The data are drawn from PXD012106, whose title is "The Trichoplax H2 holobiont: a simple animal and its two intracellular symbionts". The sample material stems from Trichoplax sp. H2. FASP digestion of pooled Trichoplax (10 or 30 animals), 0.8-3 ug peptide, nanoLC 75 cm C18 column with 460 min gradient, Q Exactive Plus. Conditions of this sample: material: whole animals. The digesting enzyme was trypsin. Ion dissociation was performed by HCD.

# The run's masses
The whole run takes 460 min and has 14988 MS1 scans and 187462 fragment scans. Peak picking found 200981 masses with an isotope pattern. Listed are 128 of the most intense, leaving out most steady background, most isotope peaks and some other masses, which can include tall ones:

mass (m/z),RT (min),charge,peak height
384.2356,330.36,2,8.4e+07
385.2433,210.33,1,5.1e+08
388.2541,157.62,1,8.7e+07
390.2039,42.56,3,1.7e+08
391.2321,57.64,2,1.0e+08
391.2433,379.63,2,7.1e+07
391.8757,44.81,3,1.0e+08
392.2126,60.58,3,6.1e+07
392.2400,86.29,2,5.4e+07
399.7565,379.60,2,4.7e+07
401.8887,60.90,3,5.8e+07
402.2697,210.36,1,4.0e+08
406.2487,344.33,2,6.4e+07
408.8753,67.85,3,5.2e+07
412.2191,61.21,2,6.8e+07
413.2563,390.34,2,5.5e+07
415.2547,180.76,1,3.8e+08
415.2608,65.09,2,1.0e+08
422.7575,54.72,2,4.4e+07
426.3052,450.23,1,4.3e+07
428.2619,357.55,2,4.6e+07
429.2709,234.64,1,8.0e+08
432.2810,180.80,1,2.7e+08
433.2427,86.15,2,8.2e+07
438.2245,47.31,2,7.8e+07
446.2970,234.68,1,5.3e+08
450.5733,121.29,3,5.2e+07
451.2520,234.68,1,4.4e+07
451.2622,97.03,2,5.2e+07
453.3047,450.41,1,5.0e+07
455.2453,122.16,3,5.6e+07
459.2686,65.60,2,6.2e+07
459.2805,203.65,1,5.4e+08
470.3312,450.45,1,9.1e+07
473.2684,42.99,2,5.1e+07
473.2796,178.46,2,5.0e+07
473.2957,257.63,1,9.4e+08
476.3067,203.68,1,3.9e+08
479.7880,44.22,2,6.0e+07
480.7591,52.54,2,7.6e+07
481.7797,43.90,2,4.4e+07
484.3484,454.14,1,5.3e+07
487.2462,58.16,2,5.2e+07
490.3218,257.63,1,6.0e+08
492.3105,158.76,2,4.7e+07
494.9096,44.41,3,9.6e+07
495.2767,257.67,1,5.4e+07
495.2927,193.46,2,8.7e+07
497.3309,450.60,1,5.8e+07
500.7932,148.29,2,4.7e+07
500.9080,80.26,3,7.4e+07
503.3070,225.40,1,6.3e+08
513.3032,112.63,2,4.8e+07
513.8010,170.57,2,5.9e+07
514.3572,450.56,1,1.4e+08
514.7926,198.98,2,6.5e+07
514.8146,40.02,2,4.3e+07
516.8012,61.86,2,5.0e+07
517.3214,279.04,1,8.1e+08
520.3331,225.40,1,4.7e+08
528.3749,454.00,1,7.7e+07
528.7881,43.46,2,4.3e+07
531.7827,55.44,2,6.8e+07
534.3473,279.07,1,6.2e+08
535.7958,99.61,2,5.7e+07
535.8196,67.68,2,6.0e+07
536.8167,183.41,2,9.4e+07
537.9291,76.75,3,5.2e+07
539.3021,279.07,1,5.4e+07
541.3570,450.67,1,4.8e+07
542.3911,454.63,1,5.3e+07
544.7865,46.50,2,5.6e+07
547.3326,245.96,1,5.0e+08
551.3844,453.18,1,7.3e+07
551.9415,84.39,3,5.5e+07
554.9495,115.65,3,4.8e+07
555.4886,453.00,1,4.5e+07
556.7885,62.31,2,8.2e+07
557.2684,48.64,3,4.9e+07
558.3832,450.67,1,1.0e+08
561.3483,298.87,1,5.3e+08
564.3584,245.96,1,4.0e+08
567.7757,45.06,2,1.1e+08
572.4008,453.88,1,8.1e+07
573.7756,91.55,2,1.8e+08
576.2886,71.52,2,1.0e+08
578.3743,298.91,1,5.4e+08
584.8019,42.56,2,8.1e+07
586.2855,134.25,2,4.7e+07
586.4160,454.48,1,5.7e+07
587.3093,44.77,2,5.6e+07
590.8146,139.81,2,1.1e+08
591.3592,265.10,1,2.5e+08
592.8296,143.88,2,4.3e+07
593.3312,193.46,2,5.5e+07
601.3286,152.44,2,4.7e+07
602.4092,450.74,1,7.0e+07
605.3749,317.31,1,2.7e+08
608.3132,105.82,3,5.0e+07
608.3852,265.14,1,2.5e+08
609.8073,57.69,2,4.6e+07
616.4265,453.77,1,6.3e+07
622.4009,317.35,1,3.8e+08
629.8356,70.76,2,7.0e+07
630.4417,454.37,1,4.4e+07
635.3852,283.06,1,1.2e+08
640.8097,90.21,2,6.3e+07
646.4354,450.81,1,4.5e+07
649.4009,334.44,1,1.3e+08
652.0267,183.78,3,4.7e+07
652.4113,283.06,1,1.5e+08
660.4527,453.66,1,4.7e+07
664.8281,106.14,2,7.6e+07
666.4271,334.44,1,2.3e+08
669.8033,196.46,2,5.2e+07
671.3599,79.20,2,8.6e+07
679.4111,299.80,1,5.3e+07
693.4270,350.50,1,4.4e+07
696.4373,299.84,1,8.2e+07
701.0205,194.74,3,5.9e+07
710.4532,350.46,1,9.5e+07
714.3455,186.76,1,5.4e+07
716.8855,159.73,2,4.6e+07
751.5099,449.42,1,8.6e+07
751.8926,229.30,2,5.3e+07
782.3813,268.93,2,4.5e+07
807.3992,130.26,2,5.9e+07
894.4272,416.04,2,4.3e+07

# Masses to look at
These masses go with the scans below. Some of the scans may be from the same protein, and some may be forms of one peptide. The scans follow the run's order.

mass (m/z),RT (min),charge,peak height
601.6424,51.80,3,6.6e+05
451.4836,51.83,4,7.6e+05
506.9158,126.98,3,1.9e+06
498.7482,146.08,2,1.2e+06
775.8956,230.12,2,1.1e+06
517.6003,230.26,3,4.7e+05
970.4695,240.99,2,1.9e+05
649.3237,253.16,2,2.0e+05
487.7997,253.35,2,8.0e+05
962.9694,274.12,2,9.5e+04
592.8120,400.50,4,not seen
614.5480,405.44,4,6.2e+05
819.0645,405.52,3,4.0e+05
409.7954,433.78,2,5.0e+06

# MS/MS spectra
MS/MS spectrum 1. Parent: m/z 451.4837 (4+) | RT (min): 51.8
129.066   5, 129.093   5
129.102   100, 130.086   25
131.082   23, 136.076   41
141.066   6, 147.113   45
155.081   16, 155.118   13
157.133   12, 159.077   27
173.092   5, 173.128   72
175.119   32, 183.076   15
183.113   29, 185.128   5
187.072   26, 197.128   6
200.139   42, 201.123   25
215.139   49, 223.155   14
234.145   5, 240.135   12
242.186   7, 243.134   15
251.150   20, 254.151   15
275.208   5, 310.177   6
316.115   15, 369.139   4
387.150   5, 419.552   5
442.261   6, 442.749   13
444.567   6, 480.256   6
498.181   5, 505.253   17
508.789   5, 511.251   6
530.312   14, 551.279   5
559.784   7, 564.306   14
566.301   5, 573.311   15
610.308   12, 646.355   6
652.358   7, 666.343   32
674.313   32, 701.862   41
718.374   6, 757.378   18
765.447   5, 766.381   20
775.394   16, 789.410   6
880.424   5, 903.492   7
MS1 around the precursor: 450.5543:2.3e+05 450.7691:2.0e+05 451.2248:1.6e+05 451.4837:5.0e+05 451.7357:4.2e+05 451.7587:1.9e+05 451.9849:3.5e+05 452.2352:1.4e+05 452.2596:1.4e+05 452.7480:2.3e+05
Peak labels: 147.113: y1 +K | 275.208: y2 +K | 646.355: y5 +ENQ | 775.394: y6 +E | 903.492: y7 +K | 508.789: y8(2+) +I | 573.311: y9(2+) +E | 666.343: y11(2+) +GE | 444.567: y11(3+) | 701.862: y12(2+) +A | 766.381: y13(2+) +E | 159.077: b2 +AS | 129.102: y1-H2O | 130.086: y1-NH3 | 757.378: y6-H2O | 564.306: y9-H2O(2+) | 141.066: b2-H2O | 254.151: b3-H2O | 131.082: a2 | 316.115: GEE internal | 387.150: EAGE internal
Match: ASLEAGEEIKEENQKK
Est. probability: 0.99
Source protein: NADH dehydrogenase [ubiquinone] iron-sulfur protein 3, mitochondrial (TRIADDRAFT_52564, B3RJ43, Trichoplax adhaerens)

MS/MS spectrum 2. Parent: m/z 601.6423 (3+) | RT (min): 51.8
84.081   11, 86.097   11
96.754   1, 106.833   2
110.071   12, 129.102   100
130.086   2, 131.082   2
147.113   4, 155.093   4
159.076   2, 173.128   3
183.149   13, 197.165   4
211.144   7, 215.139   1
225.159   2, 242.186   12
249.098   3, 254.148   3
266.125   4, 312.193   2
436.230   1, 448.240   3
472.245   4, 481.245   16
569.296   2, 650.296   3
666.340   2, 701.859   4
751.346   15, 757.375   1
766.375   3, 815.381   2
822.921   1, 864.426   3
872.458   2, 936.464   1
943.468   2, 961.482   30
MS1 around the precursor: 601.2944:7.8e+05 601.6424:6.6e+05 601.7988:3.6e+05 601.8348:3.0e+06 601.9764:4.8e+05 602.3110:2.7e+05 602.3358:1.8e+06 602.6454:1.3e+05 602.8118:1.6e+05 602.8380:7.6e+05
The same neutral mass as scan 1, in a different charge state and at about the same time. The peaks in common include that scan's b2, y1, y11(2+), y12(2+) and y13(2+).
Peak labels: 147.113: y1 +K | 666.340: y11(2+) | 701.859: y12(2+) +A | 766.375: y13(2+) +E | 822.921: y14(2+) +L | 159.076: b2 +AS | 472.245: b5 +LEA | 129.102: y1-H2O | 130.086: y1-NH3 | 757.375: y6-H2O | 254.148: b3-H2O | 131.082: a2 | 84.081: imm K-NH3 | 86.097: imm L/I
Match: ASLEAGEEIKEENQKK
Est. probability: 0.90
Source protein: NADH dehydrogenase [ubiquinone] iron-sulfur protein 3, mitochondrial (TRIADDRAFT_52564, B3RJ43, Trichoplax adhaerens)

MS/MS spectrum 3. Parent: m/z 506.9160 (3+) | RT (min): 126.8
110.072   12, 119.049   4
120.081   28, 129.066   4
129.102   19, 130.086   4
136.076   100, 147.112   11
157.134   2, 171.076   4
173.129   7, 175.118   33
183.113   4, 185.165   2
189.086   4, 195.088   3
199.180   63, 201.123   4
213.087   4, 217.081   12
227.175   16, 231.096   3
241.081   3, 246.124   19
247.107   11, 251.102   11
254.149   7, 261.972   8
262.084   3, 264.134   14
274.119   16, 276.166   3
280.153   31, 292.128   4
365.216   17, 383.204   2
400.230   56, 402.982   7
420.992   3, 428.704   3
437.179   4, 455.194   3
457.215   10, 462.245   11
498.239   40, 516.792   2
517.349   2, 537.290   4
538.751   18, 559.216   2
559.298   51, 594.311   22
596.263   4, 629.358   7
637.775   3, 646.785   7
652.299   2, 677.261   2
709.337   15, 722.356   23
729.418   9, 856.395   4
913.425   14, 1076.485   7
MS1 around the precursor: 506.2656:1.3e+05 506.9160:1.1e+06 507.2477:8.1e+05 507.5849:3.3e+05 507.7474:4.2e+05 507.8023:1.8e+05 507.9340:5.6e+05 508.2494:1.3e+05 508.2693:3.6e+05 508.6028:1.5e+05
Peak labels: 175.118: y1 +R | 400.230: y3 +PQ | 537.290: y4 +H | 594.311: y5 +G | 709.337: y6 +D | 856.395: y7 +F | 428.704: y7(2+) | 913.425: y8 +G | 457.215: y8(2+) | 1076.485: y9 +Y | 538.751: y9(2+) | 596.263: y10(2+) +D | 646.785: y11(2+) +T | 227.175: b2 +IL | 383.204: y3-NH3 | 637.775: y11-H2O(2+) | 199.180: a2 | 189.086: TD-CO internal | 195.088: GH internal | 217.081: TD internal | 110.072: imm H | 120.081: imm F | 136.076: imm Y
Match: ILTDYGFDGHPQR
Est. probability: 0.99
Source protein: NADH dehydrogenase [ubiquinone] iron-sulfur protein 3, mitochondrial (TRIADDRAFT_52564, B3RJ43, Trichoplax adhaerens)
Another precursor seems to contribute: QYYPWTR, 2+, precursor 507.25. Ions: 276.166: y2 | 292.128: b2 | 455.194: b3 | 462.245: y3 | 559.298: y4 | 722.356: y5

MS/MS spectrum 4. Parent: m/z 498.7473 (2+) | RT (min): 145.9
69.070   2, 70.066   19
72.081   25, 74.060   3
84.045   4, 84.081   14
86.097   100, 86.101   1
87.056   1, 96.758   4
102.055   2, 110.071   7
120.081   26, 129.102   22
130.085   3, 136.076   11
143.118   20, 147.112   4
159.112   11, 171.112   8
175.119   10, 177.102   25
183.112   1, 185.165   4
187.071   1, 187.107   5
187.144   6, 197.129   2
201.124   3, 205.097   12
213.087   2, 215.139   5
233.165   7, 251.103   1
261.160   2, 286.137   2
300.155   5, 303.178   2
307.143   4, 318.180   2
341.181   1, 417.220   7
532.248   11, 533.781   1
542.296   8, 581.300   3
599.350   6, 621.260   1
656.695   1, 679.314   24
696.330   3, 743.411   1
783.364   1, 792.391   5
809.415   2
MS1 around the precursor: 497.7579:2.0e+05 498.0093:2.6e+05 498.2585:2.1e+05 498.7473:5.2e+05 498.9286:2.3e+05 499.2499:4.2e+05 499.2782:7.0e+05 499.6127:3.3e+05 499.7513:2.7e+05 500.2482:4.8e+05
Peak labels: 175.119: y1 +R | 417.220: y3 +QN | 532.248: y4 +D | 679.314: y5 +F | 792.391: y6 +I | 205.097: b2 +GF | 318.180: b3 +I | 177.102: a2 | 233.165: FI-CO internal | 261.160: FI internal | 84.045: imm Q-NH3 | 86.097: imm L/I | 87.056: imm N | 120.081: imm F
Match: GFIFDQNR
Est. probability: 0.99
Source protein: Peptidase M14 domain-containing protein (TRIADDRAFT_32385, B3SAM1, Trichoplax adhaerens)

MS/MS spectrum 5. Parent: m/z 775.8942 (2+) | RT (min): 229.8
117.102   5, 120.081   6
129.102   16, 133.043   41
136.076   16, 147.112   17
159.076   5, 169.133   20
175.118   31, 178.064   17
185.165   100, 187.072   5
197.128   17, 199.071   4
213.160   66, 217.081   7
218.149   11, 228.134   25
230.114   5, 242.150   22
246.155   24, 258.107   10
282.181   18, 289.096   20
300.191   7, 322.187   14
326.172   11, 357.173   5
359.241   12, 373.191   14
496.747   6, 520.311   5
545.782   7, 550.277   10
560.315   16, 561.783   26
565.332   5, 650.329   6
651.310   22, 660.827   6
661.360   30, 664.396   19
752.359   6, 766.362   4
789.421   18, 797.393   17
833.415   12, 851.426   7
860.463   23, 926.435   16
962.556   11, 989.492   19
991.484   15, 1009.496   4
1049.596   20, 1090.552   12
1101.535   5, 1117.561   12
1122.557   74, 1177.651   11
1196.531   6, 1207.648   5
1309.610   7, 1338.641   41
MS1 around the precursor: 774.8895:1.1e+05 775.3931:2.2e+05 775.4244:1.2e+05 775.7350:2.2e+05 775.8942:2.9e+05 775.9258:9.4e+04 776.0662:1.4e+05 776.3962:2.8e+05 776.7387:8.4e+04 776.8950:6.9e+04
Peak labels: 175.118: y1 +R | 322.187: y2 +F | 650.329: y5 +AQE | 797.393: y6 +F | 926.435: y7 +E | 1122.557: y9 +PV | 561.783: y9(2+) | 1338.641: y11 +SE | 213.160: b2 +IV | 300.191: b3 +S | 282.181: b3-H2O | 185.165: a2 | 326.172: EPV internal | 120.081: imm F
Match: IVSEPVEFAQEFR
Est. probability: 0.99
Source protein: NADH dehydrogenase [ubiquinone] iron-sulfur protein 3, mitochondrial (TRIADDRAFT_52564, B3RJ43, Trichoplax adhaerens)

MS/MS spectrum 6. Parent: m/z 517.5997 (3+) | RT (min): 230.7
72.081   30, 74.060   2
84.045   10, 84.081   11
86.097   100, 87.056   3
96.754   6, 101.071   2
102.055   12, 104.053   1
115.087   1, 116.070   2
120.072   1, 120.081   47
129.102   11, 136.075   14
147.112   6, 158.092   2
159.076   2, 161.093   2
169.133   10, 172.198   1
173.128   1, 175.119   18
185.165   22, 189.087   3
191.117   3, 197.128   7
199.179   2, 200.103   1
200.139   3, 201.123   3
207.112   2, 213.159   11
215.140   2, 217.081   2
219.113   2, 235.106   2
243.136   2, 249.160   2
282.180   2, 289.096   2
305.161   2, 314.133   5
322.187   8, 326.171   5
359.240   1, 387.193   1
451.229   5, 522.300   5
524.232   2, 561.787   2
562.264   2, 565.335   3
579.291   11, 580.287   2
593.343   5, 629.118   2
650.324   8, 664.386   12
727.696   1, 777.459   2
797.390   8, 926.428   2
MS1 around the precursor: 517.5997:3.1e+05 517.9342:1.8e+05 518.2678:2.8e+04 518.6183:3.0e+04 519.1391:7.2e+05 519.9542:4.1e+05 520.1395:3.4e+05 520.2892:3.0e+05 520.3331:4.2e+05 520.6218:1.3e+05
The same neutral mass as scan 5, at another charge. Recurring here: that scan's b2, y1, y2, y5, y6, y7 and y9(2+).
Peak labels: 175.119: y1 +R | 322.187: y2 +F | 451.229: y3 +E | 579.291: y4 +Q | 650.324: y5 +A | 797.390: y6 +F | 926.428: y7 +E | 561.787: y9(2+) +PV | 213.159: b2 +IV | 158.092: y1-NH3 | 305.161: y2-NH3 | 562.264: y4-NH3 | 282.180: b3-H2O | 185.165: a2 | 169.133: PV-CO internal | 189.087: SE-CO internal | 191.117: FA-CO internal | 197.128: PV internal | 200.103: AQ internal | 217.081: SE internal | 219.113: FA internal | 314.133: SEP internal | 326.171: EPV internal | 72.081: imm V | 84.045: imm E-H2O | 86.097: imm L/I | 101.071: imm Q | 102.055: imm E | 120.081: imm F
Match: IVSEPVEFAQEFR
Est. probability: 0.99
Source protein: NADH dehydrogenase [ubiquinone] iron-sulfur protein 3, mitochondrial (TRIADDRAFT_52564, B3RJ43, Trichoplax adhaerens)

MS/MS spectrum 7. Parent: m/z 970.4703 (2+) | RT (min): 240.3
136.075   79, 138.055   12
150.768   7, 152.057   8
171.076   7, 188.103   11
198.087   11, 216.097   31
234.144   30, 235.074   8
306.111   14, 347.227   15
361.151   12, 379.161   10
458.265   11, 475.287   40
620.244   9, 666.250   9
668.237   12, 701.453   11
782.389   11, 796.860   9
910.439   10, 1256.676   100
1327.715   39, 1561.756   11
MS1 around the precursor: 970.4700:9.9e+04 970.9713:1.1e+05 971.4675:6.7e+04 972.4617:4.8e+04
Peak labels: 234.144: y2 +SK | 347.227: y3 +I | 475.287: y4 +Q | 701.453: y6 +LI | 1256.676: y11 | 1327.715: y12 +A | 1561.756: y14 +SM[Oxidation] | 216.097: b2 +NT | 379.161: b3 +Y | 458.265: y4-NH3 | 198.087: b2-H2O | 361.151: b3-H2O | 666.250: b6-H2O | 188.103: a2 | 235.074: SM[Oxidation] internal | 306.111: SM[Oxidation]A internal | 136.075: imm Y
Match: NTYSM[Oxidation]APDDDILIQISK
Est. probability: 0.99
Source protein: Peptidase M14 domain-containing protein (TRIADDRAFT_32385, B3SAM1, Trichoplax adhaerens)

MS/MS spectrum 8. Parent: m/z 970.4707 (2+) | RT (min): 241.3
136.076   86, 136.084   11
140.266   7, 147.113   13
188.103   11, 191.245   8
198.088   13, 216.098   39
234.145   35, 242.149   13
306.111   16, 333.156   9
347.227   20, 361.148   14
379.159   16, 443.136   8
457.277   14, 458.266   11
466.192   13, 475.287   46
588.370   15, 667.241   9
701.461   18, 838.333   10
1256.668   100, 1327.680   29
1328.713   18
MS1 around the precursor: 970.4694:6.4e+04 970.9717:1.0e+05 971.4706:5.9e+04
The same precursor as scan 7. The peaks in common include scan 7's b2, b3, y2, y3, y4, y6 and y11.
Peak labels: 147.113: y1 +K | 234.145: y2 +S | 347.227: y3 +I | 475.287: y4 +Q | 588.370: y5 +I | 701.461: y6 +L | 1256.668: y11 | 216.098: b2 +NT | 379.159: b3 +Y | 466.192: b4 +S | 457.277: y4-H2O | 198.088: b2-H2O | 361.148: b3-H2O | 667.241: b6-NH3 | 188.103: a2 | 242.149: IQ internal | 306.111: SM[Oxidation]A internal | 443.136: PDDD internal | 136.076: imm Y
Match: NTYSM[Oxidation]APDDDILIQISK
Est. probability: 0.99
Source protein: Peptidase M14 domain-containing protein (TRIADDRAFT_32385, B3SAM1, Trichoplax adhaerens)

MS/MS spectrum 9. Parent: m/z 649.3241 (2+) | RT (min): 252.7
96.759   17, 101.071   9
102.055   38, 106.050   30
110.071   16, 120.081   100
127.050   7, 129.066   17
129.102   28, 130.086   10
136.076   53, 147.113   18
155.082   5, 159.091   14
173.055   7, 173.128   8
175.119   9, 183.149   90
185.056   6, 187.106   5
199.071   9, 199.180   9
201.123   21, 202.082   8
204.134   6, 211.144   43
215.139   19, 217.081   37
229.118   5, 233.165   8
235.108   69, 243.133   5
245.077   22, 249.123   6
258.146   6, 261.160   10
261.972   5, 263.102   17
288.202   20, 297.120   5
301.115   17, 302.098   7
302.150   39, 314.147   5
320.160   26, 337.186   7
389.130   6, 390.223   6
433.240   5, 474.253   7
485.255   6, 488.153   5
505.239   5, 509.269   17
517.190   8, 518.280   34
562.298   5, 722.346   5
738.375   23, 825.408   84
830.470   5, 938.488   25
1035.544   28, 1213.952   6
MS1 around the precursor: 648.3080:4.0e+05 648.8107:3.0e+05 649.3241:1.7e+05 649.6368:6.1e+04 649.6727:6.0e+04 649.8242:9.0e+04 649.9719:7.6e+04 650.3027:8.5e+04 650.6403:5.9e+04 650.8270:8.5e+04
Peak labels: 175.119: y1 +R | 288.202: y2 +L | 738.375: y6 | 825.408: y7 +S | 938.488: y8 +L | 1035.544: y9 +P | 518.280: y9(2+) | 263.102: b2 +DF | 509.269: y9-H2O(2+) | 235.108: a2 | 258.146: LSG internal | 102.055: imm E | 120.081: imm F | 136.076: imm Y
Match: DFPLSGYTELR
Est. probability: 0.99
Source protein: NADH dehydrogenase [ubiquinone] iron-sulfur protein 3, mitochondrial (TRIADDRAFT_52564, B3RJ43, Trichoplax adhaerens)

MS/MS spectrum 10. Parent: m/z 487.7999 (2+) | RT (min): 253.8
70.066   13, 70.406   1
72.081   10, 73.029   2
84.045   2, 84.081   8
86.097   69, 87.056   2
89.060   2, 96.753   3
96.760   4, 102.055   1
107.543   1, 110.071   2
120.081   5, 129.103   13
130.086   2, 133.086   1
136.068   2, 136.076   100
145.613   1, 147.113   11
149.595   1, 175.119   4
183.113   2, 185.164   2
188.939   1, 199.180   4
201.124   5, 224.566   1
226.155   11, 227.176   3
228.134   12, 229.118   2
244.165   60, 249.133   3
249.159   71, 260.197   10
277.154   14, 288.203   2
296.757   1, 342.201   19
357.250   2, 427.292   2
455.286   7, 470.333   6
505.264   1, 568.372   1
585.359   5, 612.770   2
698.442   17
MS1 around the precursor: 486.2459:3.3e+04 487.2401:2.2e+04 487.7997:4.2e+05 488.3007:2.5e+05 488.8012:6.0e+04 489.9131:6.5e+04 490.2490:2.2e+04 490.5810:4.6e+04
Peak labels: 147.113: y1 +K | 244.165: y2 +P | 357.250: y3 +I | 470.333: y4 +I | 585.359: y5 +D | 698.442: y6 +L | 277.154: b2 +YL | 505.264: b4 +LD | 129.103: y1-H2O | 130.086: y1-NH3 | 226.155: y2-H2O | 249.159: a2 | 199.180: LL-CO internal | 201.124: LD-CO internal | 227.176: LL internal | 229.118: LD internal | 342.201: LLD internal | 455.286: LLDI internal | 70.066: imm P | 84.081: imm K-NH3 | 86.097: imm L/I | 136.076: imm Y
Match: YLLDIIPK
Est. probability: 0.99
Source protein: NADH dehydrogenase [ubiquinone] iron-sulfur protein 3, mitochondrial (TRIADDRAFT_52564, B3RJ43, Trichoplax adhaerens)

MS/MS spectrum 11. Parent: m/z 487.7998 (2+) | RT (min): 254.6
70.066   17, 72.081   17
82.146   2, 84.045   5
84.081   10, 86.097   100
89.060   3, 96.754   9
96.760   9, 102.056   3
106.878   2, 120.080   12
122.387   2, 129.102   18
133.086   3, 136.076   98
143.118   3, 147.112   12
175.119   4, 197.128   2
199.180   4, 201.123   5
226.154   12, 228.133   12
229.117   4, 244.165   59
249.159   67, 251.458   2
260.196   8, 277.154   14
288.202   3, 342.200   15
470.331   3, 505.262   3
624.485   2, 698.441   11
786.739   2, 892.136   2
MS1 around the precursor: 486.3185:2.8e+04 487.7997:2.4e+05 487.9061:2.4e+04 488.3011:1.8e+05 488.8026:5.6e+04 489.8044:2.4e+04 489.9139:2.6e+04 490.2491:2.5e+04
The same precursor as scan 10. The peaks in common include that scan's b2, b4, y1, y2, y4 and y6.
Peak labels: 147.112: y1 +K | 244.165: y2 +P | 470.331: y4 +II | 698.441: y6 +LD | 277.154: b2 +YL | 505.262: b4 +LD | 129.102: y1-H2O | 226.154: y2-H2O | 249.159: a2 | 201.123: LD-CO internal | 229.117: LD internal | 342.200: LLD internal | 70.066: imm P | 84.081: imm K-NH3 | 86.097: imm L/I | 136.076: imm Y
Match: YLLDIIPK
Est. probability: 0.95
Source protein: NADH dehydrogenase [ubiquinone] iron-sulfur protein 3, mitochondrial (TRIADDRAFT_52564, B3RJ43, Trichoplax adhaerens)

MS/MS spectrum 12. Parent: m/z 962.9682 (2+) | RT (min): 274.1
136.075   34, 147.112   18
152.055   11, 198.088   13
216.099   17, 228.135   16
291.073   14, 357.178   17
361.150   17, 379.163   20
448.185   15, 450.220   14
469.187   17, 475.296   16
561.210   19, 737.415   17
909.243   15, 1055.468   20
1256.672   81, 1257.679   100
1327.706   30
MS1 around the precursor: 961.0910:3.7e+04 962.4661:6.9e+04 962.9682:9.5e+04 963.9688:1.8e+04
Peak labels: 147.112: y1 +K | 475.296: y4 +QIS | 1256.672: y11 | 1327.706: y12 +A | 216.099: b2 +NT | 379.163: b3 +Y | 198.088: b2-H2O | 361.150: b3-H2O | 448.185: b4-H2O | 136.075: imm Y | 1257.679: y11 M+1
Match: NTYSMAPDDDILIQISK at M+1
Est. probability: 0.90
Source protein: Peptidase M14 domain-containing protein (TRIADDRAFT_32385, B3SAM1, Trichoplax adhaerens)

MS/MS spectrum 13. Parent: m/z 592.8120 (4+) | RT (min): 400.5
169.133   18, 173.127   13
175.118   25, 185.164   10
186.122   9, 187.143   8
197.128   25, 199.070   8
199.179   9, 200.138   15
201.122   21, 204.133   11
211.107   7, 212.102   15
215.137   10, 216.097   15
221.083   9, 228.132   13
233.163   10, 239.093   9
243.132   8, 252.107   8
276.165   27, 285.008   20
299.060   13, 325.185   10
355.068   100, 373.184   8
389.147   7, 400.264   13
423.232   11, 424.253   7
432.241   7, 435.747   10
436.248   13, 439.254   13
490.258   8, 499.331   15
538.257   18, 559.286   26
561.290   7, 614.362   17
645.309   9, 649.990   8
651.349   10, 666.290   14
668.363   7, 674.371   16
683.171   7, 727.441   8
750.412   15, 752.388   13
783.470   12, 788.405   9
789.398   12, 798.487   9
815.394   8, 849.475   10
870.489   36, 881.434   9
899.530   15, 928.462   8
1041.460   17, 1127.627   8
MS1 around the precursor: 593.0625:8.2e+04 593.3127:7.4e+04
Peak labels: 175.118: y1 +R | 400.264: y3 +PK | 499.331: y4 +V | 614.362: y5 +D | 727.441: y6 +I | 798.487: y7 +A | 899.530: y8 +T | 1127.627: y10 +DI | 252.107: b2 +NH | 666.290: b6
Match: NHTNAQFESLVDITAIDVPKR
Est. probability: 0.90
Source protein: NADH dehydrogenase [ubiquinone] iron-sulfur protein 3, mitochondrial (TRIADDRAFT_52564, B3RJ43, Trichoplax adhaerens)

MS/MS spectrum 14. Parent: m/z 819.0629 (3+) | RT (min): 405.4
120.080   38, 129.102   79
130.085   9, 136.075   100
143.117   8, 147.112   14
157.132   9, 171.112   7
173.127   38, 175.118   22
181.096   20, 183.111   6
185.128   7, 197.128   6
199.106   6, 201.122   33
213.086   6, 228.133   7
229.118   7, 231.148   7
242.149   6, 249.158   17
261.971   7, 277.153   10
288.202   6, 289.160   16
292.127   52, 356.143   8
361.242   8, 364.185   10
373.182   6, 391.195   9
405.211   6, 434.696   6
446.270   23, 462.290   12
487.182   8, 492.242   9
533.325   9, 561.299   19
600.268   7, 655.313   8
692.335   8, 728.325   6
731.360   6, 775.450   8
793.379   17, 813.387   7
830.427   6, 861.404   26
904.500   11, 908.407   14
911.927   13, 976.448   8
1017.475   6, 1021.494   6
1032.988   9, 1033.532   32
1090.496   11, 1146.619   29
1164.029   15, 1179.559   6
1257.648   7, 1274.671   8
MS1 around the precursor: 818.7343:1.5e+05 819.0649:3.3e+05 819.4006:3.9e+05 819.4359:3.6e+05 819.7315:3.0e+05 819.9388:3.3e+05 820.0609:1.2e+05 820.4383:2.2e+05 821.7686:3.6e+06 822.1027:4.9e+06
Peak labels: 175.118: y1 +R | 289.160: y2 +N | 655.313: y10(2+) | 861.404: y13(2+) +PWE | 911.927: y14(2+) +T | 976.448: y15(2+) +E | 1032.988: y16(2+) +L | 1090.496: y17(2+) +D | 1164.029: y18(2+) +F | 391.195: b3 +KFD | 1017.475: y8-NH3 | 373.182: b3-H2O | 813.387: prec-NH3(3+) | 120.080: imm F | 136.075: imm Y
Match: KFDLETPWEQFPAYREENR
Est. probability: 0.99
Source protein: NADH dehydrogenase [ubiquinone] iron-sulfur protein 3, mitochondrial (TRIADDRAFT_52564, B3RJ43, Trichoplax adhaerens)
Another precursor seems to contribute: SLYQIEEELATTIK, 2+, precursor 819.44. Ions: 147.112: y1 | 201.122: b2 | 361.242: y3 | 364.185: b3 | 462.290: y4 | 492.242: b4 | 533.325: y5 | 775.450: y7 | 904.500: y8 | 1033.532: y9 | 1146.619: y10 | 1274.671: y11

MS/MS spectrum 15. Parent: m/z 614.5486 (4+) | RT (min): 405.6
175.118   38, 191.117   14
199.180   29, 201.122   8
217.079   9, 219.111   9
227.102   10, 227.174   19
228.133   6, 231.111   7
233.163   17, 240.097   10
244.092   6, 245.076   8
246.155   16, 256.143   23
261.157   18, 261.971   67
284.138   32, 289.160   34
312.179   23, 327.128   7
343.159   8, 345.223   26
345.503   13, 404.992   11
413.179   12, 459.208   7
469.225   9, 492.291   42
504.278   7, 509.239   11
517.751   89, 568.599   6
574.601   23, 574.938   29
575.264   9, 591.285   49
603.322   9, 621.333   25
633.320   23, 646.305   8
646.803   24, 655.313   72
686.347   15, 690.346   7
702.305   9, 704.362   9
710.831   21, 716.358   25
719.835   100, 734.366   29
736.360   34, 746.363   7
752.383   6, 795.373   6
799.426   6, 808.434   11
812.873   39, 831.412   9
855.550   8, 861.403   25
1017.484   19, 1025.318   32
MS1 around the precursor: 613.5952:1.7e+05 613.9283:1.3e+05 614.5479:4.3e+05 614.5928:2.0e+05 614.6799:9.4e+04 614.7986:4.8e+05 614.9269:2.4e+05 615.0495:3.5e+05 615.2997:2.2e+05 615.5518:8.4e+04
Same neutral mass as scan 14, at another charge and at about the same time. Shared peaks include scan 14's y1, y2, y10(2+) and y13(2+).
Peak labels: 175.118: y1 +R | 289.160: y2 +N | 469.225: y7(2+) | 517.751: y8(2+) +P | 345.503: y8(3+) | 591.285: y9(2+) +F | 655.313: y10(2+) +Q | 719.835: y11(2+) +E | 812.873: y12(2+) +W | 861.403: y13(2+) +P | 574.601: y13(3+) | 504.278: b4 | 633.320: b5 +E | 734.366: b6 +T | 831.412: b7 +P | 795.373: b13(2+) | 509.239: y8-NH3(2+) | 646.305: y10-H2O(2+) | 646.803: y10-NH3(2+) | 710.831: y11-H2O(2+) | 716.358: b6-H2O | 244.092: EN internal | 256.143: PW-CO internal | 284.138: PW internal | 413.179: PWE internal | 459.208: DLET internal | 574.938: y13(3+) M+1
Match: KFDLETPWEQFPAYREENR
Est. probability: 0.99
Source protein: NADH dehydrogenase [ubiquinone] iron-sulfur protein 3, mitochondrial (TRIADDRAFT_52564, B3RJ43, Trichoplax adhaerens)

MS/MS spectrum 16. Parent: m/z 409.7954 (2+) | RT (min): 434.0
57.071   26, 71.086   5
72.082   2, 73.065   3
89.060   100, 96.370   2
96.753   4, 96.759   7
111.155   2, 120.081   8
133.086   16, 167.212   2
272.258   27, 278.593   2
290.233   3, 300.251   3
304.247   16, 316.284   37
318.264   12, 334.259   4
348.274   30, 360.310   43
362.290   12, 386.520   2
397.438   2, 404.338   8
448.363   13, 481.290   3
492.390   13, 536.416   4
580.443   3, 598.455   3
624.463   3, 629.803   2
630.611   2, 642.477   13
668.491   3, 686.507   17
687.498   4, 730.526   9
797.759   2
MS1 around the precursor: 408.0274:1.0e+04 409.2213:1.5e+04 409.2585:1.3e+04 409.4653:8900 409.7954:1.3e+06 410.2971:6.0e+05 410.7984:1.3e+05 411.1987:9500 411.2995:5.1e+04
Peak labels: no assignments
Match: unknown

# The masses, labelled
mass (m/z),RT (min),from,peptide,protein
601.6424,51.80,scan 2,ASLEAGEEIKEENQKK,"NADH dehydrogenase [ubiquinone] iron-sulfur protein 3, mitochondrial (B3RJ43)"
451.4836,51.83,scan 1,ASLEAGEEIKEENQKK,"NADH dehydrogenase [ubiquinone] iron-sulfur protein 3, mitochondrial (B3RJ43)"
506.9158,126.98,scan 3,ILTDYGFDGHPQR,"NADH dehydrogenase [ubiquinone] iron-sulfur protein 3, mitochondrial (B3RJ43)"
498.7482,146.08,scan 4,GFIFDQNR,Peptidase M14 domain-containing protein (B3SAM1)
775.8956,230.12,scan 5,IVSEPVEFAQEFR,"NADH dehydrogenase [ubiquinone] iron-sulfur protein 3, mitochondrial (B3RJ43)"
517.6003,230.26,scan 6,IVSEPVEFAQEFR,"NADH dehydrogenase [ubiquinone] iron-sulfur protein 3, mitochondrial (B3RJ43)"
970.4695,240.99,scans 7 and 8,NTYSM[Oxidation]APDDDILIQISK,Peptidase M14 domain-containing protein (B3SAM1)
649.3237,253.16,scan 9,DFPLSGYTELR,"NADH dehydrogenase [ubiquinone] iron-sulfur protein 3, mitochondrial (B3RJ43)"
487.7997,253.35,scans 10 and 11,YLLDIIPK,"NADH dehydrogenase [ubiquinone] iron-sulfur protein 3, mitochondrial (B3RJ43)"
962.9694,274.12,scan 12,NTYSMAPDDDILIQISK at M+1,Peptidase M14 domain-containing protein (B3SAM1)
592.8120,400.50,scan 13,NHTNAQFESLVDITAIDVPKR,"NADH dehydrogenase [ubiquinone] iron-sulfur protein 3, mitochondrial (B3RJ43)"
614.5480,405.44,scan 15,KFDLETPWEQFPAYREENR,"NADH dehydrogenase [ubiquinone] iron-sulfur protein 3, mitochondrial (B3RJ43)"
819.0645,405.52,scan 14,KFDLETPWEQFPAYREENR,"NADH dehydrogenase [ubiquinone] iron-sulfur protein 3, mitochondrial (B3RJ43)"
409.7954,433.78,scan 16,not assigned,-

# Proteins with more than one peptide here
- Scans 1, 2, 3, 5, 6, 9, 10, 11, 13, 14 and 15: 7 peptides of NADH dehydrogenase [ubiquinone] iron-sulfur protein 3, mitochondrial (TRIADDRAFT_52564, B3RJ43, Trichoplax adhaerens). These scans cover residues 67-74, 105-125, 190-202, 204-214 and 222-269 of its 269 residues.
- Scans 4, 7, 8 and 12: 2 peptides of Peptidase M14 domain-containing protein (TRIADDRAFT_32385, B3SAM1, Trichoplax adhaerens). These scans cover residues 215-231 and 324-331 of its 445 residues.